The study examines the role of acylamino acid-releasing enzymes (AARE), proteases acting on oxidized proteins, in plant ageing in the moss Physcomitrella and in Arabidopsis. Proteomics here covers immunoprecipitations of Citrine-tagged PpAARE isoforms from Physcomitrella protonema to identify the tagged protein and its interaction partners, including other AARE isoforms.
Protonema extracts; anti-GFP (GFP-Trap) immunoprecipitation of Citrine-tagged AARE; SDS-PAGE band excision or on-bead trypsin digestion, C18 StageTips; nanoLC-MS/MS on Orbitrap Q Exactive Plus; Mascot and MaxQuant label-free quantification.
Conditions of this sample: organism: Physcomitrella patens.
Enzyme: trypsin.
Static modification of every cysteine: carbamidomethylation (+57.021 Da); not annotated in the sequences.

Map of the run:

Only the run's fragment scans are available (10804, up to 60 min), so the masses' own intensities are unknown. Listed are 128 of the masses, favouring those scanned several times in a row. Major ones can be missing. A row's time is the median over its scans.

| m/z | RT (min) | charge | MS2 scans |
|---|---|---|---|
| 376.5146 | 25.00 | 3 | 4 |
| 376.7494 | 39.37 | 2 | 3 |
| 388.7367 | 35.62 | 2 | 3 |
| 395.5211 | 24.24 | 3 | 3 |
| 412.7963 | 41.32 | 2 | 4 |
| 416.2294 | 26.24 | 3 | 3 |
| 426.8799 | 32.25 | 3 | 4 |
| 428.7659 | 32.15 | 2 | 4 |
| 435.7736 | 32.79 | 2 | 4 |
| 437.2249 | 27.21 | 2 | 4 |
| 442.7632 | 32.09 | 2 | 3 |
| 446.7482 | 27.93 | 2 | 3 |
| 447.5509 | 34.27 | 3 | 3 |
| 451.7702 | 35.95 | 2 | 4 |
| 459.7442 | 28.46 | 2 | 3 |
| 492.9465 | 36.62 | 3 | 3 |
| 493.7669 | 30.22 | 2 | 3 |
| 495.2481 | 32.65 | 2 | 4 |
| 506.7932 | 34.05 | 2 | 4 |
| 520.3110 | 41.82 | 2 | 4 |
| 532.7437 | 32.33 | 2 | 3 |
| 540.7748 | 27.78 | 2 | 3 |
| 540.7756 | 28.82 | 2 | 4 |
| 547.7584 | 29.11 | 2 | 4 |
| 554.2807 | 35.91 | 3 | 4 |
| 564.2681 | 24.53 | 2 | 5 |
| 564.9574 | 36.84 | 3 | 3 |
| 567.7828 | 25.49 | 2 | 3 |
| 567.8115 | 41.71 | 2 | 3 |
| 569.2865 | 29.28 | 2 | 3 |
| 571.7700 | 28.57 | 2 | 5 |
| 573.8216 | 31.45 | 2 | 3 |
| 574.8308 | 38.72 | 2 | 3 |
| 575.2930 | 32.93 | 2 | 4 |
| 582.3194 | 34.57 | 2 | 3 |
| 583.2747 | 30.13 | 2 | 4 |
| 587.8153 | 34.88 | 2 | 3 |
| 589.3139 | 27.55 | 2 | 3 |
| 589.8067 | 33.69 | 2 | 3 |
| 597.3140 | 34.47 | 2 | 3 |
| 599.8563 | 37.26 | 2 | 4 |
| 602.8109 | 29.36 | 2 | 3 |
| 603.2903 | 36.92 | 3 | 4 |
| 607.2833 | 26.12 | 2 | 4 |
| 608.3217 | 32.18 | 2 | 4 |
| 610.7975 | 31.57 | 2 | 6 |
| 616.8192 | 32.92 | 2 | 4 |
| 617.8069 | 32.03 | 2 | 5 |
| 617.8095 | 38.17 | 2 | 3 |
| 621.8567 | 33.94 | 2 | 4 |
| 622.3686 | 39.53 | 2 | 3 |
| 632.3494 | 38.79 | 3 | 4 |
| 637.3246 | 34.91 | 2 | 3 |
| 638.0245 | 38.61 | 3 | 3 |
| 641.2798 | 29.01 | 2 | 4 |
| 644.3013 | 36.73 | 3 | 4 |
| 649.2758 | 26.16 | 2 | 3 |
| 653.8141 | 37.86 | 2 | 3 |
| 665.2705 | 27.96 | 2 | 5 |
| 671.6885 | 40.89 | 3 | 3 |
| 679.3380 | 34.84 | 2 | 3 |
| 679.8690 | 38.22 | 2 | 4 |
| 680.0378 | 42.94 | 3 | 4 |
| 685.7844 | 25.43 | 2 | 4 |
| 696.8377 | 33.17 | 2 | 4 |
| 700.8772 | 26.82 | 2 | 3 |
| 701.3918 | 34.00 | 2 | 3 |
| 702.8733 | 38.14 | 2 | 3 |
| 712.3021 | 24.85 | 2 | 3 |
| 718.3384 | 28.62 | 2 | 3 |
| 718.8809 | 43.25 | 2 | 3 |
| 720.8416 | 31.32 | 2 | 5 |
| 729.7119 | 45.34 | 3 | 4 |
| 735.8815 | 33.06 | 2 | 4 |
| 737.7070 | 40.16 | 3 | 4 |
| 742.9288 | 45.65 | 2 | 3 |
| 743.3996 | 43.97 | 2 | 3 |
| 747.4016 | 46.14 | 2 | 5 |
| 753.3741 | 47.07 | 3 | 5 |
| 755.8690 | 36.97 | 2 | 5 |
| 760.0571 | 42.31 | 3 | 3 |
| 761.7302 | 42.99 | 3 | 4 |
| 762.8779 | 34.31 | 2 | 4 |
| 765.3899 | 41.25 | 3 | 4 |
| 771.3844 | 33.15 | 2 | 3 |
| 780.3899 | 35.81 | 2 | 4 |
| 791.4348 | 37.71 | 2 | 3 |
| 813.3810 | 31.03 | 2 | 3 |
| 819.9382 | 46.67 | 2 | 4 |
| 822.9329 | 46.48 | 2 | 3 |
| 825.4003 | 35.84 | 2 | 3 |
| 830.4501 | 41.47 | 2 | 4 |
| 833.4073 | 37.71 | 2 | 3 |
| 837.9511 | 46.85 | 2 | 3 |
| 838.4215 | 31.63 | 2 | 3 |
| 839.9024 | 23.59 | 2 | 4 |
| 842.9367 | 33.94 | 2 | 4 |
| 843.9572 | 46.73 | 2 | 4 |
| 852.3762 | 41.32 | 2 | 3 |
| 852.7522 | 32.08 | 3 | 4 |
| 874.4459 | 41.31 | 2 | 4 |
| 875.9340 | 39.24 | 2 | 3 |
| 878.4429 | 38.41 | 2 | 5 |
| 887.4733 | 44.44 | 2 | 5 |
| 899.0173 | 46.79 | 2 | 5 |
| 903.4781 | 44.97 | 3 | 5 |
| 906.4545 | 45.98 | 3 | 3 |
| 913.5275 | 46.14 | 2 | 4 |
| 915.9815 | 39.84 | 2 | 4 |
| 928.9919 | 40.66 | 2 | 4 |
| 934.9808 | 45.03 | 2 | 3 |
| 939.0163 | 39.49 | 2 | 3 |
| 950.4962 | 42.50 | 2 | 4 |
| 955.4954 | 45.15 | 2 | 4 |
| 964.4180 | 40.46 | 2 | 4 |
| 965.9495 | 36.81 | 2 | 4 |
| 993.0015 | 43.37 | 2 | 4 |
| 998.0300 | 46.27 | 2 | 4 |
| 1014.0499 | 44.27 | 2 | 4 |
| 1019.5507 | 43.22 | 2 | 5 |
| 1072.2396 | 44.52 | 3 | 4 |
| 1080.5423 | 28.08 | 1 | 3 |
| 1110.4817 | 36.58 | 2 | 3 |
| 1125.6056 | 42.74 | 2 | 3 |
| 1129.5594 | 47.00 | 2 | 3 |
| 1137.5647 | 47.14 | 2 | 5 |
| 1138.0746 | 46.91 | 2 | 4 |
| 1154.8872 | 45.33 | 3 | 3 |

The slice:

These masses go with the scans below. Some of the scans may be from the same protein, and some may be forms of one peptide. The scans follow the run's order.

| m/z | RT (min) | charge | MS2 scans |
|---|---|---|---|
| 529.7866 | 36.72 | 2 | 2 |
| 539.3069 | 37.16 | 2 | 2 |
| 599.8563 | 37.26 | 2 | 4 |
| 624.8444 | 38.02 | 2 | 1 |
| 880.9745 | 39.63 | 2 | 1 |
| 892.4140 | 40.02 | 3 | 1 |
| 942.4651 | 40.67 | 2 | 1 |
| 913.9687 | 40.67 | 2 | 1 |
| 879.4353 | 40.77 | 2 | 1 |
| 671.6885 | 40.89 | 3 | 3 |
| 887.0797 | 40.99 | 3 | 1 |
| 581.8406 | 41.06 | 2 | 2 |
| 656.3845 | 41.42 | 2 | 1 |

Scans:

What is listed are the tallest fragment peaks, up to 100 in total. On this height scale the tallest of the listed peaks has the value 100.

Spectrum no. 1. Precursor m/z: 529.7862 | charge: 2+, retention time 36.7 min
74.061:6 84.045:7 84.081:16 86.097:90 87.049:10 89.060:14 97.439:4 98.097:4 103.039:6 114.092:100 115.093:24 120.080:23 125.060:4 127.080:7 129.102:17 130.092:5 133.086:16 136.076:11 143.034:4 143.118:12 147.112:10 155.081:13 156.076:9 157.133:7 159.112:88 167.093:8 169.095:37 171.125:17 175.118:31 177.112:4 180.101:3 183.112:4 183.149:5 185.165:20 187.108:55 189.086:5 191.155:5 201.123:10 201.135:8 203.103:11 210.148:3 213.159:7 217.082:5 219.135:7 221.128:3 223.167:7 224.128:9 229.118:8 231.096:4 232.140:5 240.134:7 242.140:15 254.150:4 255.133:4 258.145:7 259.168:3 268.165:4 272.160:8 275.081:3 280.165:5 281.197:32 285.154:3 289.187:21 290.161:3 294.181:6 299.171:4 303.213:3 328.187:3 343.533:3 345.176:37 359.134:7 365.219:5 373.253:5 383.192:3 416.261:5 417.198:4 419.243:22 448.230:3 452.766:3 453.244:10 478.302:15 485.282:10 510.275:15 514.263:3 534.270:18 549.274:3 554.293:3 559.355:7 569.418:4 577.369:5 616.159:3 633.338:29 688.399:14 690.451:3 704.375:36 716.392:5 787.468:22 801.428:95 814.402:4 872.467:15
Sequence: SVAPAVDMLR [secure]
Annotation: 86.097 [immonium L/I], 159.112 [a2], 169.095 [b2-H2O], 175.118 [y1], 187.108 [b2], 240.134 [b3-H2O], 258.145 [b3], 268.165 [internal VAP], 383.192 [internal PAVD], 419.243 [y3], 534.270 [y4], 633.338 [y5], 704.375 [y6], 801.428 [y7], 872.467 [y8]
Probable second peptide in the scan: TAVVESLALR, charge 2, m/z 529.81; its peaks: 272.160 [b3], 559.355 [y5], 688.399 [y6], 787.468 [y7]

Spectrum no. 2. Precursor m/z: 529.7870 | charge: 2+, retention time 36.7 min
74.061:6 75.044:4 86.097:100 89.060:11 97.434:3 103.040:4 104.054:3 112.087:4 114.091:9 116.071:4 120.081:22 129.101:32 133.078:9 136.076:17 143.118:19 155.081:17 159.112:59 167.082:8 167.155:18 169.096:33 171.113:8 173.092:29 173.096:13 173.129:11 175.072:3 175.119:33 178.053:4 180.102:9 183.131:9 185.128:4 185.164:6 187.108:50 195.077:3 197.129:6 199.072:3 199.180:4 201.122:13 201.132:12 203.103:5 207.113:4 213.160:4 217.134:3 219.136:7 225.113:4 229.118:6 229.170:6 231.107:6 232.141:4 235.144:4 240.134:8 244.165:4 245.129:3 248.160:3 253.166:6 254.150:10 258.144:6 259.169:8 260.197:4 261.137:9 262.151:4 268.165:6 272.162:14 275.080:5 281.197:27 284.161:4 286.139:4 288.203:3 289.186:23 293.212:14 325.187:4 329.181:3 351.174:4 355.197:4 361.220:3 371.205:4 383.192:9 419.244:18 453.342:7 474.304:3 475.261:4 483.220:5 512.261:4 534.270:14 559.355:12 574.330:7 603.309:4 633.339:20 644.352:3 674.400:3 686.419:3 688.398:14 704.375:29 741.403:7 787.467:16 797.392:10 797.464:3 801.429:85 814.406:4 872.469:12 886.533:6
The same precursor as scan 1 and at about the same time. Recurring here: scan 1's b3, y1, y3, y4, y5, y6, y7 and y8.
Sequence: SVAPAVDMLR [secure]
Annotation: 86.097 [immonium L/I], 104.054 [immonium M], 112.087 [immonium R-NH3], 143.118 [internal VA-CO], 159.112 [a2], 169.096 [b2-H2O], 171.113 [internal VA], 175.119 [y1], 187.108 [b2], 240.134 [b3-H2O], 258.144 [b3], 268.165 [internal VAP], 286.139 [internal AVD], 288.203 [y2], 355.197 [b4], 383.192 [internal PAVD], 419.244 [y3], 534.270 [y4], 633.339 [y5], 704.375 [y6], 801.429 [y7], 872.469 [y8]
Probable second peptide in the scan: TAVVESLALR, charge 2, m/z 529.81; its peaks: 173.092 [b2], 272.162 [b3], 559.355 [y5], 688.398 [y6], 787.467 [y7], 886.533 [y8]

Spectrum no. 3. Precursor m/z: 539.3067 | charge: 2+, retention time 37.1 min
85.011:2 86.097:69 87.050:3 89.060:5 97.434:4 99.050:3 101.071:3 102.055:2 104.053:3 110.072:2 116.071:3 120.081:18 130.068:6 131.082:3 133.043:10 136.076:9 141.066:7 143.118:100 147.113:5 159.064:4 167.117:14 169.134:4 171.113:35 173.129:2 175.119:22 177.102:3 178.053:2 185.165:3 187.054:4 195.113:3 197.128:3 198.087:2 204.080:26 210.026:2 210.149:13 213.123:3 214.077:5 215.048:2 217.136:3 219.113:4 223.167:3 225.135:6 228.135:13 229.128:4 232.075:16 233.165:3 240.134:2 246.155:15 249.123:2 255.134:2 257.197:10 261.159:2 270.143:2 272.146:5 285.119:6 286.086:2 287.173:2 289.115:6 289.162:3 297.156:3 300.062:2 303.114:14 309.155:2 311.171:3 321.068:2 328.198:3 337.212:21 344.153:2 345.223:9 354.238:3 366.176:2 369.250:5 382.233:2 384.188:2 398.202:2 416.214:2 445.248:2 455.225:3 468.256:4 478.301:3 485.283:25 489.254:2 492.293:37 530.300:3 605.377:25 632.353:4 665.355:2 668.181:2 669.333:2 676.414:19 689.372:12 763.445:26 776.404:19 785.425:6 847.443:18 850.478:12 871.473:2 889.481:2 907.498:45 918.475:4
Sequence: GLGSSAIFVAR [secure]
Annotation: 86.097 [immonium L/I], 120.081 [immonium F], 143.118 [a2], 171.113 [b2], 175.119 [y1], 228.135 [b3], 229.128 [y2-NH3], 233.165 [internal IF-CO], 246.155 [y2], 261.159 [internal IF], 297.156 [b4-H2O], 328.198 [y3-NH3], 345.223 [y3], 384.188 [b5-H2O], 445.248 [y9-H2O++], 455.225 [b6-H2O], 492.293 [y4], 530.300 [prec-H2O++], 605.377 [y5], 676.414 [y6], 763.445 [y7], 850.478 [y8], 889.481 [y9-H2O], 907.498 [y9]

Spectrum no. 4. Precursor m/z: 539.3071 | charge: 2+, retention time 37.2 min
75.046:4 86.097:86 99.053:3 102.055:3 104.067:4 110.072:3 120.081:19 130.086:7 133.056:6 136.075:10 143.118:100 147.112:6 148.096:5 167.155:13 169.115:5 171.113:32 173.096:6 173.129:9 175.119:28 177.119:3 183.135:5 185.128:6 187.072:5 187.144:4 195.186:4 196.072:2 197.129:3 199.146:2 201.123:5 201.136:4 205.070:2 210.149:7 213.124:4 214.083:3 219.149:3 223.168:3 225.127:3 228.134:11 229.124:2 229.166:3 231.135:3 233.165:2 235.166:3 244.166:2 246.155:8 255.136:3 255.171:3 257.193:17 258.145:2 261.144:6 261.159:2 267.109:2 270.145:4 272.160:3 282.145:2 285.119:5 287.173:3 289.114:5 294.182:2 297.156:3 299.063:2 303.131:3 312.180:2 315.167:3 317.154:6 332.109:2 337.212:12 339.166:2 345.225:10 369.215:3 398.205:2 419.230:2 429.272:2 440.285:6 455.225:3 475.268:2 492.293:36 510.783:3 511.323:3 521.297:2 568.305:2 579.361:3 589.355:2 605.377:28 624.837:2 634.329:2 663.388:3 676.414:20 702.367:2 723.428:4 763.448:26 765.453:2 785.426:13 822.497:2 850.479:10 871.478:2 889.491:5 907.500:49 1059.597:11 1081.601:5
The same precursor as scan 3 and at about the same time. The peaks in common include scan 3's y2, y3, y4, y5, y6, y7, y8 and y9.
Sequence: GLGSSAIFVAR [secure]
Annotation: 86.097 [immonium L/I], 120.081 [immonium F], 143.118 [a2], 171.113 [b2], 175.119 [y1], 185.128 [internal AI], 228.134 [b3], 233.165 [internal IF-CO], 246.155 [y2], 258.145 [internal LGS], 261.159 [internal IF], 272.160 [internal SAI], 287.173 [a4], 297.156 [b4-H2O], 303.131 [internal GSSA], 315.167 [b4], 345.225 [y3], 419.230 [internal SAIF], 455.225 [b6-H2O], 475.268 [y4-NH3], 492.293 [y4], 568.305 [b7-H2O], 605.377 [y5], 676.414 [y6], 763.448 [y7], 850.479 [y8], 889.491 [y9-H2O], 907.500 [y9]

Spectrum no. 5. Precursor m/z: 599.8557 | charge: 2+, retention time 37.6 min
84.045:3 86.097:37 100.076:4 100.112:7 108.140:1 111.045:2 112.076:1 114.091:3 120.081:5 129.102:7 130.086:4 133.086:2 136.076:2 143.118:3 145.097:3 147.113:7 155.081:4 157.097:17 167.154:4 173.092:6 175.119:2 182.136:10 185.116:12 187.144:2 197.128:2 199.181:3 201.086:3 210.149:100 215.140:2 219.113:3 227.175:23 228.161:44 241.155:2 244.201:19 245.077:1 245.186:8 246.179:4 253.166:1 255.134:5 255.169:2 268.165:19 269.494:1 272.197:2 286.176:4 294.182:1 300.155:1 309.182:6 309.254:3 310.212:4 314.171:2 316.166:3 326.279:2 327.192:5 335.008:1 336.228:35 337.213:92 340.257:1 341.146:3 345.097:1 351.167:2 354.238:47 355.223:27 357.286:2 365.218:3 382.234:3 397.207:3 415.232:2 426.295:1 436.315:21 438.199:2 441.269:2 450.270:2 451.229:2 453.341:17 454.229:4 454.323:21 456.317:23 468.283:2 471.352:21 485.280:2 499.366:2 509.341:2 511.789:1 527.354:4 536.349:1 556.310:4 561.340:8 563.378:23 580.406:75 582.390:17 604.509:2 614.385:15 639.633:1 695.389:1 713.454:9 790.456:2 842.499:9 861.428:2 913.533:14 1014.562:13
Sequence: ATLAEVSAPLVK [secure]
Annotation: 84.045 [immonium E-H2O], 86.097 [immonium L/I], 129.102 [y1-H2O], 130.086 [y1-NH3], 145.097 [a2], 147.113 [y1], 155.081 [b2-H2O], 173.092 [b2], 246.179 [y2], 268.165 [b3-H2O], 286.176 [b3], 456.317 [y4], 527.354 [y5], 614.385 [y6], 713.454 [y7], 842.499 [y8], 913.533 [y9]

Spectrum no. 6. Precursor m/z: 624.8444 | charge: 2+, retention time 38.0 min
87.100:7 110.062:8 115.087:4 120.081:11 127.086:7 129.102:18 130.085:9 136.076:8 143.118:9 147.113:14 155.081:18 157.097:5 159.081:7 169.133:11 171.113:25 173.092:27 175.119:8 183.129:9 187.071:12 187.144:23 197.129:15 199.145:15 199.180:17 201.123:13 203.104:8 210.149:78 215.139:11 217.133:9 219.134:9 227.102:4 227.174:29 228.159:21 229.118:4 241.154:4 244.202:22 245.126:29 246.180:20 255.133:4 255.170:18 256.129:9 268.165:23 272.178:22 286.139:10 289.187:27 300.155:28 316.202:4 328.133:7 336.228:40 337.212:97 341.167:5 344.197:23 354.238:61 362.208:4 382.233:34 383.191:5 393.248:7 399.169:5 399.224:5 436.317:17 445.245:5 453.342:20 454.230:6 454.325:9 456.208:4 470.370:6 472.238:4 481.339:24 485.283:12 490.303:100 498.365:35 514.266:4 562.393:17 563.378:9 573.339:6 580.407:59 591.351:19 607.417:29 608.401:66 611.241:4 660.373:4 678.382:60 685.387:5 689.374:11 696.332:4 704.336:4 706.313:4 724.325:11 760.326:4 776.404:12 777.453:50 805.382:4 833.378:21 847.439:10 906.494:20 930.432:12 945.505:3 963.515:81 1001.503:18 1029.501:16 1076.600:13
Sequence: ATLGEVSTPFVK [secure]
Annotation: 120.081 [immonium F], 129.102 [y1-H2O], 130.085 [y1-NH3], 147.113 [y1], 155.081 [b2-H2O], 173.092 [b2], 246.180 [y2], 268.165 [b3-H2O], 286.139 [internal GEV], 300.155 [internal LGE], 344.197 [internal PFV], 393.248 [y3], 399.224 [internal LGEV], 445.245 [internal TPFV], 454.230 [b5-H2O], 472.238 [b5], 490.303 [y4], 573.339 [y5-H2O], 591.351 [y5], 660.373 [y6-H2O], 678.382 [y6], 777.453 [y7], 906.494 [y8], 945.505 [y9-H2O], 963.515 [y9], 1076.600 [y10]

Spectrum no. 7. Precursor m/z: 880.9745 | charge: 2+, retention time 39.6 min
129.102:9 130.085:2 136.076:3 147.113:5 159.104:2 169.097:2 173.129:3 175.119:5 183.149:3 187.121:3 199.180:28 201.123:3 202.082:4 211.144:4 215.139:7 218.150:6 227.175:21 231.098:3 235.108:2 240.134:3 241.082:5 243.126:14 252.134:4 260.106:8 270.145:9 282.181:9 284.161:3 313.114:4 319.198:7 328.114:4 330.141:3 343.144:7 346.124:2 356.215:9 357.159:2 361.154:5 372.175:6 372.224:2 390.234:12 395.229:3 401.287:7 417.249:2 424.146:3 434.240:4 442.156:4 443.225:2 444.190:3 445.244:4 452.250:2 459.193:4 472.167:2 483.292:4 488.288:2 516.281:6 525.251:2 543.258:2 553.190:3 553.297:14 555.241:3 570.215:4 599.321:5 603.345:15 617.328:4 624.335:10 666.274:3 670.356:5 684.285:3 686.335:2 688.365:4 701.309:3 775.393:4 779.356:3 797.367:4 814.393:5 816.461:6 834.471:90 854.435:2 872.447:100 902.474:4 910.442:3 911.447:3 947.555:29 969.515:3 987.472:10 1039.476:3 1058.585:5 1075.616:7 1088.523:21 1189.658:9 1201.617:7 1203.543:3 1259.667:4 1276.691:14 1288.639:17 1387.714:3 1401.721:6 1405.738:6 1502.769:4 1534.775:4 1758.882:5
Sequence: ILEESNQLPLAYATAK [secure]
Annotation: 129.102 [y1-H2O], 130.085 [y1-NH3], 136.076 [immonium Y], 147.113 [y1], 183.149 [internal LP-CO], 199.180 [a2], 201.123 [y2-NH3], 202.082 [internal SN], 211.144 [internal LP], 218.150 [y2], 227.175 [b2], 235.108 [internal AY], 282.181 [internal PLA], 319.198 [y3], 328.114 [internal EES-H2O], 330.141 [internal SNQ], 346.124 [internal EES], 356.215 [b3], 372.175 [internal LEE], 372.224 [y4-H2O], 390.234 [y4], 443.225 [internal SNQL], 445.244 [internal PLAY], 516.281 [internal PLAYA], 553.297 [y5], 617.328 [internal PLAYAT], 624.335 [y6], 686.335 [b6], 797.367 [b7-NH3], 814.393 [b7], 816.461 [y8-H2O], 834.471 [y8], 947.555 [y9], 1058.585 [y10-NH3], 1075.616 [y10], 1189.658 [y11], 1259.667 [y12-NH3], 1276.691 [y12], 1387.714 [y13-H2O], 1405.738 [y13], 1534.775 [y14]

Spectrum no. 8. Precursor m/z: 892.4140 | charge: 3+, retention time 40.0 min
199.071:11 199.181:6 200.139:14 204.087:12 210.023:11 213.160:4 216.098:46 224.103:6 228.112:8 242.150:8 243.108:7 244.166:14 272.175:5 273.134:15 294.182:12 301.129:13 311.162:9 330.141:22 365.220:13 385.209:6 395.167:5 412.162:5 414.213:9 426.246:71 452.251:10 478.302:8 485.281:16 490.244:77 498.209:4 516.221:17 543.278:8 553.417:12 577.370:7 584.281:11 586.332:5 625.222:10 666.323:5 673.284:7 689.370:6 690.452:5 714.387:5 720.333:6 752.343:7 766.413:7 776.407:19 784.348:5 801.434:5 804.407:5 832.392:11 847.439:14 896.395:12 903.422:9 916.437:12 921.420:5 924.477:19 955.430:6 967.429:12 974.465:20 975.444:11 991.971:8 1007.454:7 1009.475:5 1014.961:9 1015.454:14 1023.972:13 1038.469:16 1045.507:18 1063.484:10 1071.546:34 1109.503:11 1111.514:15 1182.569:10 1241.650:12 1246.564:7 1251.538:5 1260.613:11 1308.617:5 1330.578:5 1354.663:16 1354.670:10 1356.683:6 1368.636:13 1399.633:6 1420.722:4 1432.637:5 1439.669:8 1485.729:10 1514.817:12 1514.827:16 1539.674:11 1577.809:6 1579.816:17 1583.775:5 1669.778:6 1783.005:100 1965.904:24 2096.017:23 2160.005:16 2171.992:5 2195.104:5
Sequence: SQNWIQNTSLAGEHAAAGSFDPAM(ox)R [secure]
Annotation: 199.071 [b2-NH3], 216.098 [b2], 242.150 [internal LAG], 330.141 [b3], 395.167 [internal AGEH], 414.213 [internal NWI], 426.246 [y4-CH4SO], 490.244 [y4], 498.209 [b4-H2O], 516.221 [b4], 752.343 [y6], 832.392 [y8-CH4SO], 896.395 [y8], 955.430 [b8-NH3], 967.429 [y9], 974.465 [y10-CH4SO], 991.971 [y20-CH4SO++], 1014.961 [y20-H2O++], 1015.454 [y20-NH3++], 1023.972 [y20++], 1038.469 [y10], 1045.507 [y11-CH4SO], 1109.503 [y11], 1182.569 [y12-CH4SO], 1246.564 [y12], 1368.636 [y14-CH4SO], 1432.637 [y14], 1439.669 [y15-CH4SO], 2096.017 [y21-CH4SO], 2160.005 [y21]

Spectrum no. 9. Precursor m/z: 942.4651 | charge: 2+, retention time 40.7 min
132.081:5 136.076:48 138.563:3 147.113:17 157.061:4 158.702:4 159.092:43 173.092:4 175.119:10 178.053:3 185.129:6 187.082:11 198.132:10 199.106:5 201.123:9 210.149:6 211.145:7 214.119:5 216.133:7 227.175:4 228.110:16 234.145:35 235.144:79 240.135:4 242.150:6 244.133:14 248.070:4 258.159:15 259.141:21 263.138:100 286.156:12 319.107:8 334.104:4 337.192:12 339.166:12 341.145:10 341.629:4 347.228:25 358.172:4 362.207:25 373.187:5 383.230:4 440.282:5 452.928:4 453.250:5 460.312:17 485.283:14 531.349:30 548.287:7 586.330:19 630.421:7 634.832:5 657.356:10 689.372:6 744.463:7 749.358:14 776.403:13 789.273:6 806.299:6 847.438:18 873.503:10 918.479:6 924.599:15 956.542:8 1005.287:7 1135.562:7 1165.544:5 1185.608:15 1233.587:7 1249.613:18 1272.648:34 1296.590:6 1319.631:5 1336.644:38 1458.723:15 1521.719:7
Sequence: YVVWSNDM(ox)ENVALLSK [secure]
Annotation: 136.076 [immonium Y], 147.113 [y1], 159.092 [immonium W], 185.129 [internal AL], 201.123 [internal LS], 214.119 [internal NV], 216.133 [y2-H2O], 227.175 [internal LL], 234.145 [y2], 235.144 [a2], 258.159 [internal VW-CO], 263.138 [b2], 286.156 [internal VW], 347.228 [y3], 362.207 [b3], 373.187 [internal VWS], 460.312 [y4], 531.349 [y5], 548.287 [b4], 630.421 [y6], 744.463 [y7], 749.358 [b6], 873.503 [y8], 956.542 [y9-CH4SO], 1135.562 [y10], 1185.608 [y11-CH4SO], 1249.613 [y11], 1272.648 [y12-CH4SO], 1336.644 [y12], 1458.723 [y13-CH4SO]

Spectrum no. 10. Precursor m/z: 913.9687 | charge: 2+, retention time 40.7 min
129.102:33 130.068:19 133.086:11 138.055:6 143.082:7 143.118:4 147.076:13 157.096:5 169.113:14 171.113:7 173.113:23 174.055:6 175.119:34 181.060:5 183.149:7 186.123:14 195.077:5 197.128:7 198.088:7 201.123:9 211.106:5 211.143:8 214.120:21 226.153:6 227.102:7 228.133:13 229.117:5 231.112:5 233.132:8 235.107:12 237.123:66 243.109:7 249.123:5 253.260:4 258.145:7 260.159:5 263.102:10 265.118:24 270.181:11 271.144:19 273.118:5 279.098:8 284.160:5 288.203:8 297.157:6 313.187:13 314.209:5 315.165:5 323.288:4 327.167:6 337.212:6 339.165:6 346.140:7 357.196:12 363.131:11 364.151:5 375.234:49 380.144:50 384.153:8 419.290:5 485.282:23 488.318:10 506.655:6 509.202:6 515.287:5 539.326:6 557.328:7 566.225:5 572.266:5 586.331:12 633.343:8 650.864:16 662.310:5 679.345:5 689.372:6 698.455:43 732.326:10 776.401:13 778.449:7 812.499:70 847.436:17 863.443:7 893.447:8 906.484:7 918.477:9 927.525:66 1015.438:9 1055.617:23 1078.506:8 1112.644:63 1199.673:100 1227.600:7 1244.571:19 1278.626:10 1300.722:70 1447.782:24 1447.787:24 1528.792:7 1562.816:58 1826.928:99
Sequence: TYDFTSGKDNPLISIR [secure]
Annotation: 175.119 [y1], 183.149 [internal PL-CO], 186.123 [internal GK], 201.123 [internal IS], 211.143 [internal PL], 231.112 [internal FT-H2O], 235.107 [internal DF-CO], 237.123 [a2], 249.123 [internal FT], 263.102 [internal DF], 265.118 [b2], 279.098 [internal YD], 288.203 [y2], 314.209 [internal LIS], 346.140 [internal DFT-H2O], 364.151 [internal DFT], 375.234 [y3], 380.144 [b3], 488.318 [y4], 509.202 [b4-H2O], 650.864 [y12++], 698.455 [y6], 812.499 [y7], 863.443 [y15++], 927.525 [y8], 1015.438 [b9], 1055.617 [y9], 1112.644 [y10], 1199.673 [y11], 1300.722 [y12], 1447.787 [y13], 1562.816 [y14], 1826.928 [prec]

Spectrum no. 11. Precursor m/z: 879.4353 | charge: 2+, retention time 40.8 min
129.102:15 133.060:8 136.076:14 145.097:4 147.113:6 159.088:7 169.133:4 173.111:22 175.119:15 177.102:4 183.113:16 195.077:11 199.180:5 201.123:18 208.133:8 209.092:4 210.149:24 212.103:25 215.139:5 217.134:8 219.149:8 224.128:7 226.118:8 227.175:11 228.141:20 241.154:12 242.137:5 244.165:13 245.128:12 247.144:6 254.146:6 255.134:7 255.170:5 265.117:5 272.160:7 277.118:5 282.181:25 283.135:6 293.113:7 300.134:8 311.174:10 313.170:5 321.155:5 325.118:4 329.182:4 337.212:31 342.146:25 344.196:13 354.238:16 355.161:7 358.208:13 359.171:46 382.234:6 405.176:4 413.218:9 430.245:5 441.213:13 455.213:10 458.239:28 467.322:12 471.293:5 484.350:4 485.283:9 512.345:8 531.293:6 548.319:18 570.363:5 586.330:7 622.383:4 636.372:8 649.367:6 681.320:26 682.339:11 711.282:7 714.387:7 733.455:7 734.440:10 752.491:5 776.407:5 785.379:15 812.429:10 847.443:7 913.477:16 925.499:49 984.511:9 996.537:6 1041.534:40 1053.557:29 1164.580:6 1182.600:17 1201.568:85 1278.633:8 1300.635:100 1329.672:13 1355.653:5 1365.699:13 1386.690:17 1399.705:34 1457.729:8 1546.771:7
Sequence: NPFVVCGATYTPIYR [secure]
Annotation: 136.076 [immonium Y], 175.119 [y1], 195.077 [b2-NH3], 212.103 [b2], 321.155 [y2-NH3], 342.146 [b3-NH3], 344.196 [internal PFV], 359.171 [b3], 430.245 [a4], 441.213 [b4-NH3], 458.239 [b4], 531.293 [y4-NH3], 548.319 [y4], 649.367 [y5], 812.429 [y6], 913.477 [y7], 984.511 [y8], 1041.534 [y9], 1201.568 [y10], 1300.635 [y11], 1399.705 [y12], 1546.771 [y13]
Probable second peptide in the scan: VTVAGFEGAPEEVLNPK, charge 2, m/z 878.96; its peaks: 147.113 [y1], 201.123 [b2], 244.165 [y2], 358.208 [y3], 471.293 [y4], 570.363 [y5], 925.499 [y8], 996.537 [y9], 1053.557 [y10], 1182.600 [y11], 1329.672 [y12], 1386.690 [y13], 1457.729 [y14]

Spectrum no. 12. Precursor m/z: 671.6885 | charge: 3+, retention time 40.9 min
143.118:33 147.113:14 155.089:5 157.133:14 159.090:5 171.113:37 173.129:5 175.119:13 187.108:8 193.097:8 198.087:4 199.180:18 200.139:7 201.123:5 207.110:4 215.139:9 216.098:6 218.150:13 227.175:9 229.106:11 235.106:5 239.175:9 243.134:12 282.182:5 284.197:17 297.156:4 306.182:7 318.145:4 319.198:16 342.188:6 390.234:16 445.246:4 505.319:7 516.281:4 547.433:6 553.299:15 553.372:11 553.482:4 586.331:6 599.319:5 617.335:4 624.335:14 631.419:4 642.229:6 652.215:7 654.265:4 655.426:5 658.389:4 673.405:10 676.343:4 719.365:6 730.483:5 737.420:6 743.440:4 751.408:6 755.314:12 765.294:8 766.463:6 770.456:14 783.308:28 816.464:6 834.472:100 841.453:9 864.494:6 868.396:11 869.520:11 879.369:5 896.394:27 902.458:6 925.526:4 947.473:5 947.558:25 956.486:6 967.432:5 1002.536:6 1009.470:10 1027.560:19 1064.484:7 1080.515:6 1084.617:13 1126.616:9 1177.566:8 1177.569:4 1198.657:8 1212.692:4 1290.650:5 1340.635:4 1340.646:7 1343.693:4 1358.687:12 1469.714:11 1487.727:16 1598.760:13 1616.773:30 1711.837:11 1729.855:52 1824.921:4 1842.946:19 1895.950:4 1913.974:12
Sequence: VAILEECNHLPLAYATAK [secure]
Annotation: 143.118 [a2], 147.113 [y1], 171.113 [b2], 187.108 [y4-NH3++], 199.180 [internal IL-CO], 200.139 [y2-H2O], 201.123 [y2-NH3], 215.139 [internal LE-CO], 218.150 [y2], 227.175 [internal IL], 235.106 [internal AY], 243.134 [internal LE], 282.182 [internal PLA], 284.197 [b3], 319.198 [y3], 390.234 [y4], 445.246 [internal PLAY], 516.281 [internal PLAYA], 553.299 [y5], 624.335 [y6], 737.420 [y7], 816.464 [y8-H2O], 834.472 [y8], 947.558 [y9], 1084.617 [y10], 1198.657 [y11], 1358.687 [y12], 1469.714 [y13-H2O], 1487.727 [y13], 1598.760 [y14-H2O], 1616.773 [y14], 1711.837 [y15-H2O], 1729.855 [y15], 1824.921 [y16-H2O], 1842.946 [y16], 1913.974 [y17]

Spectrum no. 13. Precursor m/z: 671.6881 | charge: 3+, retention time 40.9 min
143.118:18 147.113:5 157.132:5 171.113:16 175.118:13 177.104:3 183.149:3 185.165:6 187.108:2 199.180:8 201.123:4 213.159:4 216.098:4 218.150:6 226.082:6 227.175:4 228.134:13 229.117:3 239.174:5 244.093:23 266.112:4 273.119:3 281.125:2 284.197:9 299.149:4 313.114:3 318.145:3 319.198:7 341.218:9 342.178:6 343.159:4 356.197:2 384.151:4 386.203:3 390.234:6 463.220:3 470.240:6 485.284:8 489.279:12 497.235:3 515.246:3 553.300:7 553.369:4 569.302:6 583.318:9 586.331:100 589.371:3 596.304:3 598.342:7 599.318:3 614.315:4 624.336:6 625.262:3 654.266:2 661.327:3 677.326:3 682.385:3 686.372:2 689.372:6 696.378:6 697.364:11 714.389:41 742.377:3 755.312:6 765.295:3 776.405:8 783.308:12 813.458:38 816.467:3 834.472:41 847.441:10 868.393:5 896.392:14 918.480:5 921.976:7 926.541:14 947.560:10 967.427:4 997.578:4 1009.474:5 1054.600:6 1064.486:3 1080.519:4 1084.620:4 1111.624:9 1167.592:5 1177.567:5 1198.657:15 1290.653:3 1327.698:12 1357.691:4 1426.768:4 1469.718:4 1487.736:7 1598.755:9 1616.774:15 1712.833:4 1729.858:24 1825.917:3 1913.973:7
Same precursor as scan 12 and at about the same time. Recurring here: that scan's y8, y9, y10, y11, y13, y14, y15 and y17.
Sequence: VAILEECNHLPLAYATAK [secure]
Annotation: 143.118 [a2], 147.113 [y1], 171.113 [b2], 187.108 [y4-NH3++], 201.123 [y2-NH3], 218.150 [y2], 284.197 [b3], 319.198 [y3], 390.234 [y4], 553.300 [y5], 624.336 [y6], 816.467 [y8-H2O], 834.472 [y8], 921.976 [y16++], 947.560 [y9], 1084.620 [y10], 1198.657 [y11], 1469.718 [y13-H2O], 1487.736 [y13], 1598.755 [y14-H2O], 1616.774 [y14], 1712.833 [y15-NH3], 1729.858 [y15], 1825.917 [y16-NH3], 1913.973 [y17]

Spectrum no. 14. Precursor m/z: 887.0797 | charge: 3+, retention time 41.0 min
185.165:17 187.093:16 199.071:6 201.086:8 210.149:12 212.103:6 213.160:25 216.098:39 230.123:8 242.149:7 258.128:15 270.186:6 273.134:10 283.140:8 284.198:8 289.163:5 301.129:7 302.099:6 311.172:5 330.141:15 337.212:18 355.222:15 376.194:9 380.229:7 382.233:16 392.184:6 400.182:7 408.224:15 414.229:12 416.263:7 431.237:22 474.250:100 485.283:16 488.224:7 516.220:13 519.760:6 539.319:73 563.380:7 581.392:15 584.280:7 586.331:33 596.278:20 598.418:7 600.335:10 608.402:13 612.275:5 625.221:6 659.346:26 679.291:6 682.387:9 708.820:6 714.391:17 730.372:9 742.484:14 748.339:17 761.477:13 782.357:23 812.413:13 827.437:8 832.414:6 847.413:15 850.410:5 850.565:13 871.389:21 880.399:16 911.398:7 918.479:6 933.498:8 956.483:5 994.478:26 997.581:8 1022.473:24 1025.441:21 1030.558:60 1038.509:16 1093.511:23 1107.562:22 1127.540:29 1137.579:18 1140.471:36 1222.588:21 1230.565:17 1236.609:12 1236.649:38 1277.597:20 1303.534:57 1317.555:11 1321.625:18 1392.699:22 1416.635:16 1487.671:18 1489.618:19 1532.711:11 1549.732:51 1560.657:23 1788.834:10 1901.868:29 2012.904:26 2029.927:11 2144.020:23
Relative to scan 8, the neutral mass is about 16.00 Da lighter. Shared peaks include scan 8's b2, b3 and b4. Moved by the same mass: scan 8's y4 to 474.250, y8 to 880.399, y10 to 1022.473, y11 to 1093.511, y12 to 1230.565.
Sequence: SQNWIQNTSLAGEHAAAGSFDPAMR [probable]
Annotation: 199.071 [b2-NH3], 216.098 [b2], 242.149 [internal LAG], 330.141 [b3], 474.250 [y4], 488.224 [a4], 516.220 [b4], 612.275 [b5-NH3], 708.820 [y14++], 880.399 [y8], 1022.473 [y10], 1093.511 [y11], 1230.565 [y12], 1277.597 [y24-H2O++], 1416.635 [y14], 1487.671 [y15], 1788.834 [y18], 2144.020 [y21]

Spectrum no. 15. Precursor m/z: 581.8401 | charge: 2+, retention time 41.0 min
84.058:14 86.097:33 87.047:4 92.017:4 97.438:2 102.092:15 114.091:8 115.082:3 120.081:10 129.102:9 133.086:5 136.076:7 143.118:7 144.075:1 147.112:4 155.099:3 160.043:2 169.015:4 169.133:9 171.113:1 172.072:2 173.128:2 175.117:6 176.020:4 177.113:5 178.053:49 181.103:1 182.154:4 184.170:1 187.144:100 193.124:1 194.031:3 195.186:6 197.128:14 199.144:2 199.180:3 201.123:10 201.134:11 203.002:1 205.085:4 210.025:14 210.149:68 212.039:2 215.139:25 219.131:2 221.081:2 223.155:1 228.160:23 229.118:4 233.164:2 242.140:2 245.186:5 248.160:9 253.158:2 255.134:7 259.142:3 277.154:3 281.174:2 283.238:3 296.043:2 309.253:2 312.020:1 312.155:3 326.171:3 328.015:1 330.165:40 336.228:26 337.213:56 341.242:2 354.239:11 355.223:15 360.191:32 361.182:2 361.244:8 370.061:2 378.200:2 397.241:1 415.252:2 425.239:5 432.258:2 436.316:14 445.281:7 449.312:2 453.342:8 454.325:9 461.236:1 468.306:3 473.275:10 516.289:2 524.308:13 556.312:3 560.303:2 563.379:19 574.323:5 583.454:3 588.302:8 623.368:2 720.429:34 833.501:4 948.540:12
Sequence: TLDIPVYITK [secure]
Annotation: 86.097 [immonium L/I], 129.102 [y1-H2O], 136.076 [immonium Y], 147.112 [y1], 187.144 [a2], 197.128 [b2-H2O], 215.139 [b2], 248.160 [y2], 312.155 [b3-H2O], 326.171 [internal DIP], 330.165 [b3], 360.191 [internal PVY], 361.244 [y3], 378.200 [internal YIT], 425.239 [b4-H2O], 473.275 [internal IPVY], 524.308 [y4], 574.323 [internal PVYIT], 623.368 [y5], 720.429 [y6], 948.540 [y8]

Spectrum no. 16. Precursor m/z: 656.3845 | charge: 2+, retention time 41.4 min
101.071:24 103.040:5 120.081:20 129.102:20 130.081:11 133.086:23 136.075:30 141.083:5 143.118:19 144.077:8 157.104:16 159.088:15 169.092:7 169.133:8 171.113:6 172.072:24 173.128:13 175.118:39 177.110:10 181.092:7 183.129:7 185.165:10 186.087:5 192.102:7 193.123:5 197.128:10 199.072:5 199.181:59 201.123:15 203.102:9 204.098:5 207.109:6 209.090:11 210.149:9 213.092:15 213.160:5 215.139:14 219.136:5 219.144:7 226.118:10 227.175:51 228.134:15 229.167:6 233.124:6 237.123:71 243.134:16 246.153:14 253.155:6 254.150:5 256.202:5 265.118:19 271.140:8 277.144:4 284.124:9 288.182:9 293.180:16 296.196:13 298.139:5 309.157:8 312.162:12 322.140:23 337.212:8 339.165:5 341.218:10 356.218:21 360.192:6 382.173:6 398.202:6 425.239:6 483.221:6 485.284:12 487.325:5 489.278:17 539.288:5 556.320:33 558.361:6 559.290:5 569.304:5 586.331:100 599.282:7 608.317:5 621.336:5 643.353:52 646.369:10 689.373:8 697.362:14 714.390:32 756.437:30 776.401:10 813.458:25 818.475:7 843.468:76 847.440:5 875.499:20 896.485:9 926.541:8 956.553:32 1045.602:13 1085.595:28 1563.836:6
Sequence: LLELSLSPNVAR [secure]
Annotation: 175.118 [y1], 199.181 [a2], 227.175 [b2], 246.153 [y2], 356.218 [b3], 398.202 [internal SPNV], 539.288 [y5-NH3], 556.320 [y5], 643.353 [y6], 843.468 [y8], 956.553 [y9], 1085.595 [y10]

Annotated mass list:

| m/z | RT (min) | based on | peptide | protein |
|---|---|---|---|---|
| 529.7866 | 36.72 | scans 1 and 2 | SVAPAVDMLR | a variant or close relative of Coatomer subunit alpha (A0A2K1L2U3) |
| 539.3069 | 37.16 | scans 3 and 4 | GLGSSAIFVAR | a variant or close relative of Coatomer subunit alpha (A0A2K1L2U3) |
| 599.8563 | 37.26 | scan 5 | ATLAEVSAPLVK | a variant or close relative of Coatomer subunit alpha (A0A2K1L2U3) |
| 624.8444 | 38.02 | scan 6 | ATLGEVSTPFVK | a variant or close relative of Coatomer subunit alpha (A0A2K1L2U3) |
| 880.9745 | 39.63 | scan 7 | ILEESNQLPLAYATAK | a variant or close relative of Coatomer subunit alpha (A0A2K1L2U3) |
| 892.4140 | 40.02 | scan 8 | SQNWIQNTSLAGEHAAAGSFDPAM(ox)R | a variant or close relative of Coatomer subunit alpha (A0A2K1L2U3) |
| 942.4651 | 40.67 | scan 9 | YVVWSNDM(ox)ENVALLSK | a variant or close relative of Coatomer subunit alpha (A0A2K1L2U3) |
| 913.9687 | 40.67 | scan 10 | TYDFTSGKDNPLISIR | a variant or close relative of Coatomer subunit alpha (A0A2K1L2U3) |
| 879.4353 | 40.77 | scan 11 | NPFVVCGATYTPIYR | a variant or close relative of Coatomer subunit alpha (A0A2K1L2U3) |
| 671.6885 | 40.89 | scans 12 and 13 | VAILEECNHLPLAYATAK | a variant or close relative of Coatomer subunit alpha (A0A2K1L2U3) |
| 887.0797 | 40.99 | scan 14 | SQNWIQNTSLAGEHAAAGSFDPAMR | a variant or close relative of Coatomer subunit alpha (A0A2K1L2U3) |
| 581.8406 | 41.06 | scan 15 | TLDIPVYITK | a variant or close relative of Coatomer subunit alpha (A0A2K1L2U3) |
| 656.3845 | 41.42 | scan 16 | LLELSLSPNVAR | a variant or close relative of Coatomer subunit alpha (A0A2K1L2U3) |

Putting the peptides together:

- Scans 1, 2, 3, 4, 5, 6, 7, 8, 9, 10, 11, 12, 13, 14, 15 and 16: 12 peptides of Coatomer subunit alpha (LOC112279039, A0A2K1L2U3, Physcomitrium patens) or of its close relatives.